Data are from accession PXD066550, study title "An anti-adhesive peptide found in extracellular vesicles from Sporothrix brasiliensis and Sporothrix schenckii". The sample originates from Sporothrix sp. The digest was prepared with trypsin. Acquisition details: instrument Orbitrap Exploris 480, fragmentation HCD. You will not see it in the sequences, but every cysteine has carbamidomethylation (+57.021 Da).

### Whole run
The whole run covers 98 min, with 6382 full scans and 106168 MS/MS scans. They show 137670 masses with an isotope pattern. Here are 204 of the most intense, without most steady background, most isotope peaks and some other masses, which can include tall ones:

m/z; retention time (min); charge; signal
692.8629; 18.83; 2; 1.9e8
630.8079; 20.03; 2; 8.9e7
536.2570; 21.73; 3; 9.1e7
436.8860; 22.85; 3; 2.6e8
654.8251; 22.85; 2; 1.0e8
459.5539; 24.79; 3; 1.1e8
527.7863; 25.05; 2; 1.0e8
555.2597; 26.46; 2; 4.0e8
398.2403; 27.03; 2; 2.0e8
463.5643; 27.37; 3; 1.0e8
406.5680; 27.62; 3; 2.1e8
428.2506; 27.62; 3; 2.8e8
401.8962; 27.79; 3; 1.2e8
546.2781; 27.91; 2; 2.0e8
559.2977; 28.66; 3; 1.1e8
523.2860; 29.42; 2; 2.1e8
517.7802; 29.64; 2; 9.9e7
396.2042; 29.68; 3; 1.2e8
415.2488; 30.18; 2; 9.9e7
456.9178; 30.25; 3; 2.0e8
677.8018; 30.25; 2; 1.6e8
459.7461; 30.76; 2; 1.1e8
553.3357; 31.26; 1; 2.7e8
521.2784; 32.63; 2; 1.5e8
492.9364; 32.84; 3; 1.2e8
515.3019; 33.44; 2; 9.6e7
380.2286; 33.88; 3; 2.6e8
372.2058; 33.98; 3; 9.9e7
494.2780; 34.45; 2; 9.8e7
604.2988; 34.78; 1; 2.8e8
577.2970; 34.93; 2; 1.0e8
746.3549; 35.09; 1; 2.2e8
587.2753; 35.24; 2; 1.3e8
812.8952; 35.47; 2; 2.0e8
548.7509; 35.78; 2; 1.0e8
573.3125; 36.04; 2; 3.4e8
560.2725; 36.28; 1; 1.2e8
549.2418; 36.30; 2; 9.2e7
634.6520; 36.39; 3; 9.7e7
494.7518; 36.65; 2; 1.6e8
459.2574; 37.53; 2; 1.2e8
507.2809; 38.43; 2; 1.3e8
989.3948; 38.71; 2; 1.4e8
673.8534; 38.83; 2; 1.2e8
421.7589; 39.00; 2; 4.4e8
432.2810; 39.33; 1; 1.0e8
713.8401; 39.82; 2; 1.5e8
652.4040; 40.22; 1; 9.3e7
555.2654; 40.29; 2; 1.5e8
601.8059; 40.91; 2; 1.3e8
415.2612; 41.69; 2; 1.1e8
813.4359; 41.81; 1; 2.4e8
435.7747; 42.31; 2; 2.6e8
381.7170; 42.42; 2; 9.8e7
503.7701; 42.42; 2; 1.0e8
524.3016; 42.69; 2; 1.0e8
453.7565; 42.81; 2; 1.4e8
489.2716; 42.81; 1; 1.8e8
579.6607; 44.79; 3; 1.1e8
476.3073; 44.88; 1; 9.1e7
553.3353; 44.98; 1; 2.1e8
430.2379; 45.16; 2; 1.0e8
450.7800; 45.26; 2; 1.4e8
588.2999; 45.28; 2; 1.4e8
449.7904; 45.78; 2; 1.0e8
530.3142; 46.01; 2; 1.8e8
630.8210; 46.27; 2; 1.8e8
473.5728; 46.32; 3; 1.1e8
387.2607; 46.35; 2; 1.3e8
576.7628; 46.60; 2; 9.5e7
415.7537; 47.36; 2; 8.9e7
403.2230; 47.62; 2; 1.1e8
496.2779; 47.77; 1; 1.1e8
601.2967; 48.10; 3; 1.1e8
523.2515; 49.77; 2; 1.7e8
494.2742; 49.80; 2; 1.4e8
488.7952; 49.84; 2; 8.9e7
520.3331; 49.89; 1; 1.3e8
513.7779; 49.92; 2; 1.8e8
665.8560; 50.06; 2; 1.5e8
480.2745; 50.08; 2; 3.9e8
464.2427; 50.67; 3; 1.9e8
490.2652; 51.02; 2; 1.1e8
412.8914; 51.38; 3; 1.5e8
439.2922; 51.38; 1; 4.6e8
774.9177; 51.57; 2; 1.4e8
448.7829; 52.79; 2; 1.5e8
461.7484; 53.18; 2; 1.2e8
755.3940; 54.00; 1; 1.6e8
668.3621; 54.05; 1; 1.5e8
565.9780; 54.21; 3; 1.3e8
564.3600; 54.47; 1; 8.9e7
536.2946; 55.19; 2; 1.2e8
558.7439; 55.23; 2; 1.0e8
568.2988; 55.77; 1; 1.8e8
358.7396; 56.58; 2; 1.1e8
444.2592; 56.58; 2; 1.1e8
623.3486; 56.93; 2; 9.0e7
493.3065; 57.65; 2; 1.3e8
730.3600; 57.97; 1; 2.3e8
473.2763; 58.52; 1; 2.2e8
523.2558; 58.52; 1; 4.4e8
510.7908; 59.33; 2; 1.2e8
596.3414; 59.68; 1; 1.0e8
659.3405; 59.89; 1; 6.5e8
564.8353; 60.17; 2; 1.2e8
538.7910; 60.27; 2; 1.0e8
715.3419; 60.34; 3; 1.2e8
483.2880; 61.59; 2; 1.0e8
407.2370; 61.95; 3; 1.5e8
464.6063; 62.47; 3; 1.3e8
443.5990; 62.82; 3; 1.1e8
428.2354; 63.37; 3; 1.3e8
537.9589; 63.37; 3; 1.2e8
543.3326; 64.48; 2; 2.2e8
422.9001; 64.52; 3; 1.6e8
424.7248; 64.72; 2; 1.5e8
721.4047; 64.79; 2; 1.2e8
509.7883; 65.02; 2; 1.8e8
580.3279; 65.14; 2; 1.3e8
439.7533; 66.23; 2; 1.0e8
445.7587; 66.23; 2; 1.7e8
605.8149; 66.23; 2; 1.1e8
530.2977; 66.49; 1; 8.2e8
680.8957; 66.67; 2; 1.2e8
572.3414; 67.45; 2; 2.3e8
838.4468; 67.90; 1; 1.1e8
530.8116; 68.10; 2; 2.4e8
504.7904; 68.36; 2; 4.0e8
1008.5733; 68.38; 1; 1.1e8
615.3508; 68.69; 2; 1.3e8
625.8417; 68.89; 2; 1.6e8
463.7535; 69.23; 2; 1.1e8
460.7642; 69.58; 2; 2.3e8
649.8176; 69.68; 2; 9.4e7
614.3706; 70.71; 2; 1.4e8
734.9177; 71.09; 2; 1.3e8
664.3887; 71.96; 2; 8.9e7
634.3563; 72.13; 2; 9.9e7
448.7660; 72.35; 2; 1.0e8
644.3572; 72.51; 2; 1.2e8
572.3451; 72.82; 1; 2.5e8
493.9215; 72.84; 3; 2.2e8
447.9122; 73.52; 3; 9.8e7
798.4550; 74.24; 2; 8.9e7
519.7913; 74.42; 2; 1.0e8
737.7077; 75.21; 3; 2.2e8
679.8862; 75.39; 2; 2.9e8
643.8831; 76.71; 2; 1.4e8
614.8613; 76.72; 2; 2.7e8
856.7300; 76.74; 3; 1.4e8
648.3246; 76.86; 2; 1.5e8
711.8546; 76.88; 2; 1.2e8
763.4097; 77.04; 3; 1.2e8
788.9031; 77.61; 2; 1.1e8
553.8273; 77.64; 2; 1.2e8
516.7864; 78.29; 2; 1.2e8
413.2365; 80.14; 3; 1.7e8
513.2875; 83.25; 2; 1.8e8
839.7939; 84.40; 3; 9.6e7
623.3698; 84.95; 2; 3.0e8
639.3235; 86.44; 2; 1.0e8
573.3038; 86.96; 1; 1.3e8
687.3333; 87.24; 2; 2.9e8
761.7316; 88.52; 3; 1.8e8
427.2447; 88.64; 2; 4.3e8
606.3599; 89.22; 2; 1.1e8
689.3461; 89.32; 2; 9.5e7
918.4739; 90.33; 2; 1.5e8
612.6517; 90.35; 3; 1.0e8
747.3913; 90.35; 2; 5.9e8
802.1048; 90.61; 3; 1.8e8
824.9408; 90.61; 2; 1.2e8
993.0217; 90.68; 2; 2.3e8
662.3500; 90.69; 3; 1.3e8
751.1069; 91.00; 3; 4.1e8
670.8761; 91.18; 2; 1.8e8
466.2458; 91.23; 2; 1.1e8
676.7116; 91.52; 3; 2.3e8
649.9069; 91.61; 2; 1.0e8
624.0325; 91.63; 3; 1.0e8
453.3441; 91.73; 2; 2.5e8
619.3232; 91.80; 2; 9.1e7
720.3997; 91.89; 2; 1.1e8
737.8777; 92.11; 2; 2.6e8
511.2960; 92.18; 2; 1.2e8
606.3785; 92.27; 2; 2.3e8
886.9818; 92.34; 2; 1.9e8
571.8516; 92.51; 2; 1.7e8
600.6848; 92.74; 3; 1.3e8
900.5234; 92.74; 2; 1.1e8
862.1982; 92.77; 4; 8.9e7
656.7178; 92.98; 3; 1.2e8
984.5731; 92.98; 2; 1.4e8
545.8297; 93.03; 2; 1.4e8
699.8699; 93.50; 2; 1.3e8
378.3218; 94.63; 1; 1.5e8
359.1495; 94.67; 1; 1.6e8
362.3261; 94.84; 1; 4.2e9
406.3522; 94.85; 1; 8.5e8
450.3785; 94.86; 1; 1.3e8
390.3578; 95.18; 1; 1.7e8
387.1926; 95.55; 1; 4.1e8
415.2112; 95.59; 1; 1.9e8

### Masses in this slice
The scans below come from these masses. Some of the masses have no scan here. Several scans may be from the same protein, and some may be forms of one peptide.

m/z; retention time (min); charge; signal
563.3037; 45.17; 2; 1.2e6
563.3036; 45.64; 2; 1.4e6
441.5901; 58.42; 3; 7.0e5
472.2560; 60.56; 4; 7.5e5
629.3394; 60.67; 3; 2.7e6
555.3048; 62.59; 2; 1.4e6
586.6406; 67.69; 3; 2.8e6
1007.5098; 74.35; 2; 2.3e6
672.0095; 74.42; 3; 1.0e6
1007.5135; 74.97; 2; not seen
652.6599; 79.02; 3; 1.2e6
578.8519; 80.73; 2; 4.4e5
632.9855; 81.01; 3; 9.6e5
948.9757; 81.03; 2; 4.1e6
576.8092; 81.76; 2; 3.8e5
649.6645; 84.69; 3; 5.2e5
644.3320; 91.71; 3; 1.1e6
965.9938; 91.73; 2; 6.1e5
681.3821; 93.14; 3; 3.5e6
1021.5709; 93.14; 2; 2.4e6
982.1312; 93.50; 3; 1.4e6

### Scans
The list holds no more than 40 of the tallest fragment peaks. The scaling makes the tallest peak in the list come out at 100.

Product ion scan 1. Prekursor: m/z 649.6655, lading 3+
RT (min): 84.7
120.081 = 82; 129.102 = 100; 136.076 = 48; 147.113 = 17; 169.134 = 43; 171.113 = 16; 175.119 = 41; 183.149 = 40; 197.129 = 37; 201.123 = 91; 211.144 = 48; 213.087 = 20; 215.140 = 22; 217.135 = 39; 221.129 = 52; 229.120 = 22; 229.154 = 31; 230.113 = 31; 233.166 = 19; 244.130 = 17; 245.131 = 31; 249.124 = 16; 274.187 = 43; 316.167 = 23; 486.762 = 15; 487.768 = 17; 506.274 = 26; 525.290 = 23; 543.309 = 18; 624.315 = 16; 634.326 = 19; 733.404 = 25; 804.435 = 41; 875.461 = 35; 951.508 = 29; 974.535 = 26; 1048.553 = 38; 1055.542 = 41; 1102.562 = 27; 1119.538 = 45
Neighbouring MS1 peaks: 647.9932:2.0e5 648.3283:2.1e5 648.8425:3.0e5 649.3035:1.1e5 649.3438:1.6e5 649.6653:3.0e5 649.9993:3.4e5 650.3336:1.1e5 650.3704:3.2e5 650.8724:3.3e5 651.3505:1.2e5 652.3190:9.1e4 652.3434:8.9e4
Sequence: DLQETLKPELEM[Oxidation]IESR
Confidence in the match: probable, 90%
Peak identities:
* 175.119 = y1
* 201.123 = a2
* 229.120 = b2
* 244.130 = y4-NH3^2
* 624.315 = y10^2
* 1055.542 = y9-CH4SO
* 1119.538 = y9

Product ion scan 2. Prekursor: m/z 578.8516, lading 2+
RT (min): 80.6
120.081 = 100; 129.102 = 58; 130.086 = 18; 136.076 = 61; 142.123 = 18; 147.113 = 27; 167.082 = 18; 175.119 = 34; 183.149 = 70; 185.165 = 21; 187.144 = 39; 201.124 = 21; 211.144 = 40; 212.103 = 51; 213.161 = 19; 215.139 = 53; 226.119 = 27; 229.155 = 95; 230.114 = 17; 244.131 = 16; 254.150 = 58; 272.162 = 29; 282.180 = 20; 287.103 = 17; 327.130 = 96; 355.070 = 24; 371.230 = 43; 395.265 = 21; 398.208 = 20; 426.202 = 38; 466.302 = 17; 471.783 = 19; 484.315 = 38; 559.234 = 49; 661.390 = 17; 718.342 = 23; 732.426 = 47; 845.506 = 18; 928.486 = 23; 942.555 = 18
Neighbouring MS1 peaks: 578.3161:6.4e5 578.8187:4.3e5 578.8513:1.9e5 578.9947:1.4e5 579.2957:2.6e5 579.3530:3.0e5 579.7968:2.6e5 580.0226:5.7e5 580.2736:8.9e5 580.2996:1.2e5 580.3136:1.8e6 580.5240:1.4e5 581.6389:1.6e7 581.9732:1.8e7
Sequence: LTPLALLSNSK
Confidence in the match: secure, 99%
Peak identities:
* 129.102 = y1-H2O
* 130.086 = y1-NH3
* 147.113 = y1
* 187.144 = a2
* 215.139 = b2
* 471.783 = y9^2
* 661.390 = y6
* 732.426 = y7
* 845.506 = y8
* 942.555 = y9

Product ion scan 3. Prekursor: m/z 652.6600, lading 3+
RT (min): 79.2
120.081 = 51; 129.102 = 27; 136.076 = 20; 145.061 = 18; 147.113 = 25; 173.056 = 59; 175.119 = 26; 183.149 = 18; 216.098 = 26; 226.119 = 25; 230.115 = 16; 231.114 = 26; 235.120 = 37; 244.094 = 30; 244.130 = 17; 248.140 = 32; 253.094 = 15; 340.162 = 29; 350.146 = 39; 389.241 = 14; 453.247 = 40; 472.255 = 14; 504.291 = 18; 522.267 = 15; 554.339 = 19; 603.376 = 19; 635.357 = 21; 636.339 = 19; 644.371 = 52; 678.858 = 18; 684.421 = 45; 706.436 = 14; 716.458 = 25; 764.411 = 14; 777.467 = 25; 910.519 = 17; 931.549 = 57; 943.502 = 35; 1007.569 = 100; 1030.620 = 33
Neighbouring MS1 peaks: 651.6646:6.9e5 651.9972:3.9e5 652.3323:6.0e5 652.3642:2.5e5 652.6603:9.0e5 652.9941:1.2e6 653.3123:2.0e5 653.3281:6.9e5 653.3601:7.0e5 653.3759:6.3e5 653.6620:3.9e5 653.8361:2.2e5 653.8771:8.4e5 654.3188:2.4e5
Sequence: DGANEIPHDPPEPLWLR
Confidence in the match: probable, 90%
Peak identities:
* 145.061 = a2
* 173.056 = b2
* 175.119 = y1
* 216.098 = a3
* 244.094 = b3
* 350.146 = int(PHD)
* 504.291 = y8^2
* 678.858 = y11^2
* 684.421 = y5
* 910.519 = y7
* 1007.569 = y8

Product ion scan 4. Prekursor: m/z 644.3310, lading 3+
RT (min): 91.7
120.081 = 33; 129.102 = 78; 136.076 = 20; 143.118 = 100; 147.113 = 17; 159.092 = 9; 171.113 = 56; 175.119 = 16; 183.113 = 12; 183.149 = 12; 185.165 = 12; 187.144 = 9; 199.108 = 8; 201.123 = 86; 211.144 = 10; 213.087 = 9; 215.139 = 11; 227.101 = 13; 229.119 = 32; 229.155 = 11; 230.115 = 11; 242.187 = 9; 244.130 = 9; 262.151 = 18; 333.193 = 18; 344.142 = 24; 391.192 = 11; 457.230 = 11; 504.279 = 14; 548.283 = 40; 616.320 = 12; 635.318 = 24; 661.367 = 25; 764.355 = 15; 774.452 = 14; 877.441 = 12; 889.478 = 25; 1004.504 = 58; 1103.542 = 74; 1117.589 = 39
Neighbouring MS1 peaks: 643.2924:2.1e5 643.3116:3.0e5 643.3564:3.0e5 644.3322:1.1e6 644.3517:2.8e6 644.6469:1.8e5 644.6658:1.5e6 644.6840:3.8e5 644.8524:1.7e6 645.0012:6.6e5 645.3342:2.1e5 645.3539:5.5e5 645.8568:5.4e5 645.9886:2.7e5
Relative to scan 1, this peptide measures about 16.00 Da lighter. Shared peaks include that scan's b2 and y1. Moved by the same mass, divided by the ion's charge: that scan's y9 to 1103.542, y10^2 to 616.320.
Sequence: DLQETLKPELEMIESR
Confidence in the match: secure, 99%
Peak identities:
* 175.119 = y1
* 201.123 = a2
* 229.119 = b2
* 244.130 = y4-NH3^2
* 262.151 = y2
* 391.192 = y3
* 504.279 = y4
* 616.320 = y10^2
* 635.318 = y5
* 764.355 = y6
* 877.441 = y7
* 1103.542 = y9

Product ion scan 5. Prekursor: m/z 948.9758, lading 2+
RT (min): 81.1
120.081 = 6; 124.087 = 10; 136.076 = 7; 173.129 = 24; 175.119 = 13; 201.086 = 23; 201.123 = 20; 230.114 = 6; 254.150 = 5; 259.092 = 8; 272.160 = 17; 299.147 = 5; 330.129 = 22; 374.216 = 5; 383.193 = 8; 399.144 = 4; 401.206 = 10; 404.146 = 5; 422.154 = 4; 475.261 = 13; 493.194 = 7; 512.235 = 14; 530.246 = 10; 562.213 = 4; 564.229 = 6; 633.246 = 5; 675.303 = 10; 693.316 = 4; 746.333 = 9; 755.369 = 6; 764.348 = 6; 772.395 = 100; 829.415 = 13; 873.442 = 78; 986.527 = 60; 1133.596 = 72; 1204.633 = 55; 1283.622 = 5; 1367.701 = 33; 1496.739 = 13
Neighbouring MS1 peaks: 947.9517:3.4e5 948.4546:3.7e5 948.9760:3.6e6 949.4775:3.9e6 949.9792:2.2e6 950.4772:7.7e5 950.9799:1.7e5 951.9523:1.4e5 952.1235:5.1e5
Sequence: SIAEEYAFLTPAETAQR
Confidence in the match: secure, 99%
Peak identities:
* 120.081 = F immonium
* 136.076 = Y immonium
* 173.129 = a2
* 175.119 = y1
* 201.086 = int(AE)
* 201.123 = b2
* 254.150 = b3-H2O
* 259.092 = int(EE)
* 272.160 = b3
* 330.129 = int(AEE)
* 374.216 = y3
* 383.193 = b4-H2O
* 401.206 = b4
* 404.146 = int(EEY-H2O)
* 422.154 = int(EEY)
* 475.261 = y4
* 493.194 = int(AEEY)
* 512.235 = b5-H2O
* 530.246 = b5
* 675.303 = b6-H2O
* 693.316 = b6
* 746.333 = b7-H2O
* 755.369 = y7-NH3
* 764.348 = b7
* 772.395 = y7
* 873.442 = y8
* 986.527 = y9
* 1133.596 = y10
* 1204.633 = y11
* 1367.701 = y12
* 1496.739 = y13

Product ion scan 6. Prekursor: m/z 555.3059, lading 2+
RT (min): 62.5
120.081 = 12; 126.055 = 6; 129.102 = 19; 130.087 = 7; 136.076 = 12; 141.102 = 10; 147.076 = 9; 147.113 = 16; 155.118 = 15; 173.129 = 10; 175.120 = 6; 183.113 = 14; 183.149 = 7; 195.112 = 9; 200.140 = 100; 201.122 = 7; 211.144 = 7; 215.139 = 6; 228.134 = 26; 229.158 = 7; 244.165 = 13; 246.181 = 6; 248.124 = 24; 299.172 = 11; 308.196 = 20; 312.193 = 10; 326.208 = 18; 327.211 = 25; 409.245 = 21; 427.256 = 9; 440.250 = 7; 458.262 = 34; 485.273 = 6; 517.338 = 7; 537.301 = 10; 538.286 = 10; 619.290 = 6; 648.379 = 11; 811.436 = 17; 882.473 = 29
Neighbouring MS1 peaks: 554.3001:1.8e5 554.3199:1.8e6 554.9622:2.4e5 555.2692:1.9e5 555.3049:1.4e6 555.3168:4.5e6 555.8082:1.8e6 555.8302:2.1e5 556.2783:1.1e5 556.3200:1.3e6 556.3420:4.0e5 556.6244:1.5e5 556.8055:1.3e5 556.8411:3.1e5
Sequence: NIAYMGTLVK
Confidence in the match: secure, 99%
Peak identities:
* 129.102 = y1-H2O
* 130.087 = y1-NH3
* 136.076 = Y immonium
* 147.113 = y1
* 200.140 = a2
* 215.139 = int(TL)
* 228.134 = b2
* 229.158 = y2-NH3
* 246.181 = y2
* 299.172 = b3
* 517.338 = y5
* 648.379 = y6
* 811.436 = y7
* 882.473 = y8

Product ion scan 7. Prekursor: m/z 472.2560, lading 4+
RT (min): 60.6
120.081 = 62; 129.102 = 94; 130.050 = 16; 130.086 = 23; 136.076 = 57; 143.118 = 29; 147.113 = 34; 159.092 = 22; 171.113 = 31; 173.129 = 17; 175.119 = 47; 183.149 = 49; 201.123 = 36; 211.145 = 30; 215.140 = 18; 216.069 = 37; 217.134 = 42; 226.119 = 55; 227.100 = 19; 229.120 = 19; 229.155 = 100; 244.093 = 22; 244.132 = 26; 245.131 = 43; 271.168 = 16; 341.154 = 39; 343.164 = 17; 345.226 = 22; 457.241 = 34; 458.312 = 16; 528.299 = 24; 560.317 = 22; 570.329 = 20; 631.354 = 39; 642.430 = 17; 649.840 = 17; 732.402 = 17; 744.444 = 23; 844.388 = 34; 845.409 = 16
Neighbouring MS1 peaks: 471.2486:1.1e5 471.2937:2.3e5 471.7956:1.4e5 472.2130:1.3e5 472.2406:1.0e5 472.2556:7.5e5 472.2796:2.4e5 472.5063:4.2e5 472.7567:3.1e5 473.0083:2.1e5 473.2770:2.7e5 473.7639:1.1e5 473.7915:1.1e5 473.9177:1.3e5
Sequence: KQEALEEADKLASQGLR
Confidence in the match: probable, 90%
Peak identities:
* 120.081 = b2-H2O^2
* 175.119 = y1
* 229.120 = b4^2
* 345.226 = y3
* 457.241 = b4
* 560.317 = y5
* 570.329 = b5
* 631.354 = y6
* 649.840 = y12-H2O^2
* 744.444 = y7

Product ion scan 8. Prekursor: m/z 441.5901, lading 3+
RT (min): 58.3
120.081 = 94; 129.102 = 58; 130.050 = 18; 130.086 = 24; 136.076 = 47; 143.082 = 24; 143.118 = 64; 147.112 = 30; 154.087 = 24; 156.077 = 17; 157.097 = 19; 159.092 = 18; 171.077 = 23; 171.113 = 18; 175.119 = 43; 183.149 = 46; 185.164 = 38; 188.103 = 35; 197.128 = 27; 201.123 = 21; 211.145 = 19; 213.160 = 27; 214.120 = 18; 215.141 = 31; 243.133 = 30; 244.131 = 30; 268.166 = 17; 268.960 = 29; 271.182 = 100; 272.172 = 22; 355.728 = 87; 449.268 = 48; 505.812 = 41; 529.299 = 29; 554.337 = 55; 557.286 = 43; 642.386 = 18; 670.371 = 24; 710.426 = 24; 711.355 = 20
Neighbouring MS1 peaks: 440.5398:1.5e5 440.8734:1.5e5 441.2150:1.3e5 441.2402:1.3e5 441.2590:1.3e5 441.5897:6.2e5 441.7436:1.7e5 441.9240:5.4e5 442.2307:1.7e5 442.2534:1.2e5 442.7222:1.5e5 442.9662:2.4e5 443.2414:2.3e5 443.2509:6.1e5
Sequence: NTPLGLADIRPR
Confidence in the match: secure, 99%
Peak identities:
* 175.119 = y1
* 188.103 = a2
* 268.166 = int(PLG)
* 271.182 = y4^2
* 272.172 = y2
* 449.268 = y8^2
* 505.812 = y9^2
* 554.337 = y10^2

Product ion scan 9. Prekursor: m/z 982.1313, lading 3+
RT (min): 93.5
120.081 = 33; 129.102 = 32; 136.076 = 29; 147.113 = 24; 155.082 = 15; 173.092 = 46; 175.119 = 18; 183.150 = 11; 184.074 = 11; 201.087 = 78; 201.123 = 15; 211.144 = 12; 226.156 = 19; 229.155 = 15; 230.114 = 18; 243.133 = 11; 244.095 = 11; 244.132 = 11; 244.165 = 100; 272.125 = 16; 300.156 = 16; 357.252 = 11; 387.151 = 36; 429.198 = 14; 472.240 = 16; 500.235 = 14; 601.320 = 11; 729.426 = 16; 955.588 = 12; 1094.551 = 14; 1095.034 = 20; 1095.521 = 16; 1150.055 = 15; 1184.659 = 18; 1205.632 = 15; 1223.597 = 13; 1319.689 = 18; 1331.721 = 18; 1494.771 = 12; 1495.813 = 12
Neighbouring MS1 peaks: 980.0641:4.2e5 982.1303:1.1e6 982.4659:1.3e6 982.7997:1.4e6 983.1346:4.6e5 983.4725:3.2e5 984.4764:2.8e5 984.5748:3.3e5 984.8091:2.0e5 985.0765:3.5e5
Sequence: AEADLEQSTQDFDYFNDLLKDELPK
Confidence in the match: secure, 99%
Peak identities:
* 120.081 = F immonium
* 129.102 = y1-H2O
* 136.076 = Y immonium
* 147.113 = y1
* 173.092 = a2
* 183.150 = int(LP-CO)
* 201.087 = b2
* 211.144 = int(LP)
* 226.156 = y2-H2O
* 230.114 = int(TQ)
* 243.133 = int(LE)
* 244.095 = int(QD)
* 244.132 = a3
* 244.165 = y2
* 272.125 = b3
* 300.156 = int(ADL)
* 357.252 = y3
* 387.151 = b4
* 429.198 = int(EADL)
* 472.240 = a5
* 500.235 = b5
* 601.320 = y5
* 955.588 = y8
* 1184.659 = y10
* 1331.721 = y11

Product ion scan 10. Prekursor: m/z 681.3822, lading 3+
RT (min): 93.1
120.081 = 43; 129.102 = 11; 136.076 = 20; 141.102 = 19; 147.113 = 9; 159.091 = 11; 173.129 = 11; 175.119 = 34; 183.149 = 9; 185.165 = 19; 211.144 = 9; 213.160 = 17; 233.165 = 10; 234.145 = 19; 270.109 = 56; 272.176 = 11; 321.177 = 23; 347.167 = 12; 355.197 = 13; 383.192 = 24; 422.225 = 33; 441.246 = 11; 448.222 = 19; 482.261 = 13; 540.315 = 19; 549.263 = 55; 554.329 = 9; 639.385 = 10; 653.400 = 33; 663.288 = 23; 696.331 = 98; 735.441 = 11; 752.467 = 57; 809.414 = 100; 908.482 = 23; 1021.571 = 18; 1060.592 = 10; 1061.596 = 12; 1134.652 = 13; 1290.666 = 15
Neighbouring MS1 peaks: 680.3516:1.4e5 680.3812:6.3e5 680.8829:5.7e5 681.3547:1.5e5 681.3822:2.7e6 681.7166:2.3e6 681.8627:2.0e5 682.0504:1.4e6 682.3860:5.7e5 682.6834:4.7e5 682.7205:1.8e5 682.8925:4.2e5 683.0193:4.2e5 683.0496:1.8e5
Sequence: VLAQQLVPGDLVLFTTGDR
Confidence in the match: secure, 99%
Peak identities:
* 120.081 = F immonium
* 175.119 = y1
* 185.165 = a2
* 213.160 = b2
* 270.109 = int(PGD)
* 347.167 = y3
* 383.192 = int(PGDL)
* 441.246 = int(LAQQ)
* 482.261 = int(PGDLV)
* 540.315 = b5
* 549.263 = y5
* 653.400 = b6
* 696.331 = y6
* 735.441 = b7-NH3
* 752.467 = b7
* 809.414 = y7
* 908.482 = y8
* 1021.571 = b10
* 1134.652 = b11
* 1290.666 = y12

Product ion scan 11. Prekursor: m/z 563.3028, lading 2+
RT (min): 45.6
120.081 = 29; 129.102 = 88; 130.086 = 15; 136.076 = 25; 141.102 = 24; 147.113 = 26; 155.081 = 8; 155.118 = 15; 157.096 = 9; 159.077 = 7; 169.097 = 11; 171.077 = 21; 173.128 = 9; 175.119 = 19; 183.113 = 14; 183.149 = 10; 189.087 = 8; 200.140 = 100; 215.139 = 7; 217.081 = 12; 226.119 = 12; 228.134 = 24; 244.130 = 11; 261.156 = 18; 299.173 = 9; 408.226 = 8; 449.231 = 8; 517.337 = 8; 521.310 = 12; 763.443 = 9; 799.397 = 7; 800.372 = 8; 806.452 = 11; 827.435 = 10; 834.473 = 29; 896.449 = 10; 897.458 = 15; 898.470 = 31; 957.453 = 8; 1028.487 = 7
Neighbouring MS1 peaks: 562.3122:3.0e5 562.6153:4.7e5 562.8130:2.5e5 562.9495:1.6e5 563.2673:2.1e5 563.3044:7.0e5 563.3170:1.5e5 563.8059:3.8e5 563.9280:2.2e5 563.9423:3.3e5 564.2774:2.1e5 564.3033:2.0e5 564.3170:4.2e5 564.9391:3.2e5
Against scan 6, this peptide measures about 15.99 Da heavier. Shared peaks include that scan's b2, b3, y1 and y5. Moved by the same mass: scan 6's y7 to 827.435, y8 to 898.470.
Sequence: NIAYM[Oxidation]GTLVK
Confidence in the match: probable, 90%
Peak identities:
* 129.102 = y1-H2O
* 130.086 = y1-NH3
* 136.076 = Y immonium
* 147.113 = y1
* 200.140 = a2
* 228.134 = b2
* 299.173 = b3
* 517.337 = y5
* 827.435 = y7
* 834.473 = y8-CH4SO
* 898.470 = y8

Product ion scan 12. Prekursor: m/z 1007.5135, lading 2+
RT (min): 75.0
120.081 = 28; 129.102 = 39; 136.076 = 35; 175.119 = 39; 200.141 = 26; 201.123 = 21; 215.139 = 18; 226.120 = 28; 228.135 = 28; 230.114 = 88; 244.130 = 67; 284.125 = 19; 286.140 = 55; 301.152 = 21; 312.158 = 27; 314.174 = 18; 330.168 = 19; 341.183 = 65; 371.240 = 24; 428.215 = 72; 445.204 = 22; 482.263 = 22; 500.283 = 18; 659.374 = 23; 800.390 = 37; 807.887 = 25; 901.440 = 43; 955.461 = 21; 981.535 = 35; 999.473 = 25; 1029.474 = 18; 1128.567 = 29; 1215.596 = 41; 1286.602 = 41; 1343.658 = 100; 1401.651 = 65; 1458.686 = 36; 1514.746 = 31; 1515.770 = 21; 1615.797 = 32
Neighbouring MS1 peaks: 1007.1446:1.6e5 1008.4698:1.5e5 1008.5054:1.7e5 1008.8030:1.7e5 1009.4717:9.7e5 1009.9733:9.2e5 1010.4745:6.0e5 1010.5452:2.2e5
Sequence: AVDLTIDASNLTGENEPVR
Confidence in the match: secure, 99%
Peak identities:
* 175.119 = y1
* 286.140 = b3
* 312.158 = int(DLT-H2O)
* 330.168 = int(DLT)
* 371.240 = y3
* 482.263 = b5-H2O
* 500.283 = y4
* 800.390 = y7
* 901.440 = y8
* 1128.567 = y10
* 1215.596 = y11
* 1401.651 = y13
* 1514.746 = b15
* 1615.797 = y15

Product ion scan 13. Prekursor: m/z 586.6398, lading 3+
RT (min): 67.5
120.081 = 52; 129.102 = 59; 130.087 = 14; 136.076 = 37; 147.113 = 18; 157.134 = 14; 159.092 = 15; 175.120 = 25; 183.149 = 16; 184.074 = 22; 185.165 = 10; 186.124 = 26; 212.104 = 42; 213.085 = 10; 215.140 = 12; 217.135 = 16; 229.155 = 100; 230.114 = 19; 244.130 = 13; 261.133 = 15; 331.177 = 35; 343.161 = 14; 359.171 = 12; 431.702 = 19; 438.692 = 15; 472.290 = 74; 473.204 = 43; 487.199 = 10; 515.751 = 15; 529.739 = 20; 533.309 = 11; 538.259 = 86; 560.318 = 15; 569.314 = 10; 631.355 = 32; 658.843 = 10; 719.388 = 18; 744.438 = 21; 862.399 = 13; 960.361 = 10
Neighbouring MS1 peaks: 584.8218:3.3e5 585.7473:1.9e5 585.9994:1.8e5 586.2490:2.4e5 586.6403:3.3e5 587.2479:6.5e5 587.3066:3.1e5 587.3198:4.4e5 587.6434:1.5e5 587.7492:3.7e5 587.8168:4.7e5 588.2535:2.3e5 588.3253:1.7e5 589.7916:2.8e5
Compared with scan 7, this peptide measures about 128.10 Da lighter. Recurring here: that scan's y1, y5, y6 and y7.
Sequence: QEALEEADKLASQGLR
Confidence in the match: probable, 90%
Peak identities:
* 175.120 = y1
* 230.114 = a2
* 560.318 = y5
* 631.355 = y6
* 658.843 = y12^2
* 744.438 = y7

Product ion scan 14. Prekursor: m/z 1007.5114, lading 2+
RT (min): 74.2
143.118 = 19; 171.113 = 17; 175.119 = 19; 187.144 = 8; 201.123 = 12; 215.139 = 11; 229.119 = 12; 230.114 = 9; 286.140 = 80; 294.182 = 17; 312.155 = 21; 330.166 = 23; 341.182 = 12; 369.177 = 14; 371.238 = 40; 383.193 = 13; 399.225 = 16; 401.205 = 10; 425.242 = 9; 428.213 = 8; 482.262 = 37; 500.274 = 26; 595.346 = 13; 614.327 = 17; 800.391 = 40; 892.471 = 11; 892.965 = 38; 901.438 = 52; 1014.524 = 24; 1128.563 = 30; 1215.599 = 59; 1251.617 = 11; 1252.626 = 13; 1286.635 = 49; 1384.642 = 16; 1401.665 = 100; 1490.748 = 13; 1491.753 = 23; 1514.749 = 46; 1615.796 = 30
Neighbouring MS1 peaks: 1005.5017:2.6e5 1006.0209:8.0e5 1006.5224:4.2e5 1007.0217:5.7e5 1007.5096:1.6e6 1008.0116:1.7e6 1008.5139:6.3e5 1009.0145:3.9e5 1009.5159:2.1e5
Same precursor as scan 12. The peaks in common include scan 12's y1, y3, y7, y8, y10, y11, y13 and y15.
Sequence: AVDLTIDASNLTGENEPVR
Confidence in the match: secure, 99%
Peak identities:
* 143.118 = a2
* 171.113 = b2
* 175.119 = y1
* 187.144 = int(LT-CO)
* 201.123 = int(DL-CO)
* 215.139 = int(LT)
* 229.119 = int(DL)
* 286.140 = b3
* 312.155 = int(DLT-H2O)
* 330.166 = int(DLT)
* 371.238 = y3
* 399.225 = b4
* 401.205 = int(TIDA)
* 482.262 = b5-H2O
* 500.274 = b5
* 595.346 = b6-H2O
* 614.327 = y5
* 800.391 = y7
* 901.438 = y8
* 1014.524 = y9
* 1128.563 = y10
* 1215.599 = y11
* 1286.635 = y12
* 1384.642 = y13-NH3
* 1401.665 = y13
* 1514.749 = b15
* 1615.796 = y15

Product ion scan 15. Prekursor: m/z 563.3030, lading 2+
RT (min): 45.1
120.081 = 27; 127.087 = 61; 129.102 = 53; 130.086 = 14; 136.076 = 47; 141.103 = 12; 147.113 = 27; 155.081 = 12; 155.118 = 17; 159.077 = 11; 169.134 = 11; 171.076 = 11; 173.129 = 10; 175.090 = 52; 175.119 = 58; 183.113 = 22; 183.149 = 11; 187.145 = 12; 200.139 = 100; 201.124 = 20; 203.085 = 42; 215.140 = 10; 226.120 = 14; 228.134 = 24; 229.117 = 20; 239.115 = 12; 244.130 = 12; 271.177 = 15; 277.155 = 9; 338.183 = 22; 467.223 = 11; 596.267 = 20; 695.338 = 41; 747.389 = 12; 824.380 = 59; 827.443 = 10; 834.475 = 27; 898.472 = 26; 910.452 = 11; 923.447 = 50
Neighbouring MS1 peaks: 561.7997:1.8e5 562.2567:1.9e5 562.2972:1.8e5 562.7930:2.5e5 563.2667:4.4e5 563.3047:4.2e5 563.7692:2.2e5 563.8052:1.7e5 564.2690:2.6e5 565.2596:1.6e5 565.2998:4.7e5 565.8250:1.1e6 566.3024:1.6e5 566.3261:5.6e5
Same precursor as scan 11. Recurring here: scan 11's b2, y1, y7 and y8.
Sequence: NIAYM[Oxidation]GTLVK
Confidence in the match: probable, 90%
Peak identities:
* 129.102 = y1-H2O
* 130.086 = y1-NH3
* 136.076 = Y immonium
* 147.113 = y1
* 200.139 = a2
* 228.134 = b2
* 271.177 = a3
* 827.443 = y7
* 834.475 = y8-CH4SO
* 898.472 = y8
Probable co-eluting peptide: AMVEVEEYR, 2+, precursor 563.27. Ions: y1 175.119, b2 203.085, y2 338.183, y3 467.223, y4 596.267, y5 695.338, y6 824.380, y7 923.447

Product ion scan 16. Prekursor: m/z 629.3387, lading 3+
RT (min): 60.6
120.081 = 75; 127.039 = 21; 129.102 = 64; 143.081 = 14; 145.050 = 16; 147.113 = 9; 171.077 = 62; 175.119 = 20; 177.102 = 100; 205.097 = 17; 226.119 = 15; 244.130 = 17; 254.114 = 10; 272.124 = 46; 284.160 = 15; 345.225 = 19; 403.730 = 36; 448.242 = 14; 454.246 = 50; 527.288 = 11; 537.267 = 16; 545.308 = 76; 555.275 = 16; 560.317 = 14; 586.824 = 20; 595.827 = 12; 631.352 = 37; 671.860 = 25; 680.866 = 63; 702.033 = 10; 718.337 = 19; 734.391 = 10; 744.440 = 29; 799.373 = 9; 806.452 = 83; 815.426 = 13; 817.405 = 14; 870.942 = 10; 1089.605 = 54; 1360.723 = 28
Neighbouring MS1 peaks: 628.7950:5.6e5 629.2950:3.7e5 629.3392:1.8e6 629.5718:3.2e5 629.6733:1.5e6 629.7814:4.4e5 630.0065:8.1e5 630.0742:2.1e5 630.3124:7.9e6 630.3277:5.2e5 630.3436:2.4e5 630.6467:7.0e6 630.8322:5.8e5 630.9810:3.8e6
Same neutral mass as scan 7, at another charge and at about the same time. The peaks in common include scan 7's y1, y3, y5, y6 and y7.
Sequence: KQEALEEADKLASQGLR
Confidence in the match: probable, 90%
Peak identities:
* 120.081 = b2-H2O^2
* 175.119 = y1
* 345.225 = y3
* 560.317 = y5
* 631.352 = y6
* 744.440 = y7
* 815.426 = y15^2
* 870.942 = y16-NH3^2

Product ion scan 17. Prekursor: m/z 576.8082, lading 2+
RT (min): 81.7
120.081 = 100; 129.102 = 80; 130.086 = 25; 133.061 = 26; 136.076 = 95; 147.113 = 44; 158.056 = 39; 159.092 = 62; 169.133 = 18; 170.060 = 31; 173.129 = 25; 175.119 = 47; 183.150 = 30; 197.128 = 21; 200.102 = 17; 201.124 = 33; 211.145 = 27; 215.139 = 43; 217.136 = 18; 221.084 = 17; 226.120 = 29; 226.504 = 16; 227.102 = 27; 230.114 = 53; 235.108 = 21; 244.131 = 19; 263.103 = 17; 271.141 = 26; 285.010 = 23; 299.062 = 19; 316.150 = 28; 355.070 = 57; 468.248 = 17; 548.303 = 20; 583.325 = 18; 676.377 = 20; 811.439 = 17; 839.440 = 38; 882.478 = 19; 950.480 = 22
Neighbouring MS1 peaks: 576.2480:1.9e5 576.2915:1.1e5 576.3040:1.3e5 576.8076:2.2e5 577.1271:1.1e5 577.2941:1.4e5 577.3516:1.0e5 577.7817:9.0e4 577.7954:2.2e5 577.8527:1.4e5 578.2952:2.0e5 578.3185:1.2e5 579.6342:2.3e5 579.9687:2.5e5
Sequence: [Carbamyl]-NIAYMGTLVK
Confidence in the match: uncertain, 40%
Peak identities:
* 129.102 = y1-H2O
* 130.086 = y1-NH3
* 136.076 = Y immonium
* 147.113 = y1
* 158.056 = b1
* 271.141 = b2
* 811.439 = y7
* 882.478 = y8

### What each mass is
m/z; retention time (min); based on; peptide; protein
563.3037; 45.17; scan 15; NIAYM[Oxidation]GTLVK; PMR1
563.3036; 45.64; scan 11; NIAYM[Oxidation]GTLVK; PMR1
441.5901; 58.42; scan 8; NTPLGLADIRPR; WD repeat protein (A0ABP0AN69)
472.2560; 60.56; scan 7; KQEALEEADKLASQGLR; a variant or close relative of PMR1
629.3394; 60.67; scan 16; KQEALEEADKLASQGLR; a variant or close relative of PMR1
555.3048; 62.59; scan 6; NIAYMGTLVK; PMR1
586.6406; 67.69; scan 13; QEALEEADKLASQGLR; a variant or close relative of PMR1
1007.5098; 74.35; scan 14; AVDLTIDASNLTGENEPVR; PMR1
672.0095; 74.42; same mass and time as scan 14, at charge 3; AVDLTIDASNLTGENEPVR; PMR1
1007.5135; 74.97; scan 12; AVDLTIDASNLTGENEPVR; PMR1
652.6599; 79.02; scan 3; DGANEIPHDPPEPLWLR; PMR1
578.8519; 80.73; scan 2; LTPLALLSNSK; WD repeat protein (A0ABP0AN69)
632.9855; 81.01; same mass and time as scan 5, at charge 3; SIAEEYAFLTPAETAQR; PMR1
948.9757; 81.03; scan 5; SIAEEYAFLTPAETAQR; PMR1
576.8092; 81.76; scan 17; [Carbamyl]-NIAYMGTLVK (only a guess); PMR1, if the peptide is right
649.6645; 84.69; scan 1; DLQETLKPELEM[Oxidation]IESR; hob1
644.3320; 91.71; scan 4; DLQETLKPELEMIESR; hob1
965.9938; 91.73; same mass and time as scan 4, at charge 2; DLQETLKPELEMIESR; hob1
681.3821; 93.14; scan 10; VLAQQLVPGDLVLFTTGDR; PMR1
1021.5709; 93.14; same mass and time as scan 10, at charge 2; VLAQQLVPGDLVLFTTGDR; PMR1
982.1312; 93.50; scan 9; AEADLEQSTQDFDYFNDLLKDELPK; hob1

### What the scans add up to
- Scans 1, 4 and 9: 2 peptides of BAR adaptor protein Hob1 (hob1, A0ABP0BQF7, Sporothrix eucalyptigena). These scans cover residues 112-127 and 183-207 of its 448 residues.
- Scans 2 and 8: 2 peptides of WD repeat protein (SEUCBS140593_000255, A0ABP0AN69, Sporothrix eucalyptigena). These scans cover residues 16-27 and 182-192 of its 460 residues.
- Scans 3, 5, 6, 7, 10, 11, 12, 13, 14, 15 and 16: 7 peptides of Calcium-transporting ATPase (PMR1, A0ABP0BEU4, Sporothrix eucalyptigena) or of its close relatives. Scan 17 may belong here too.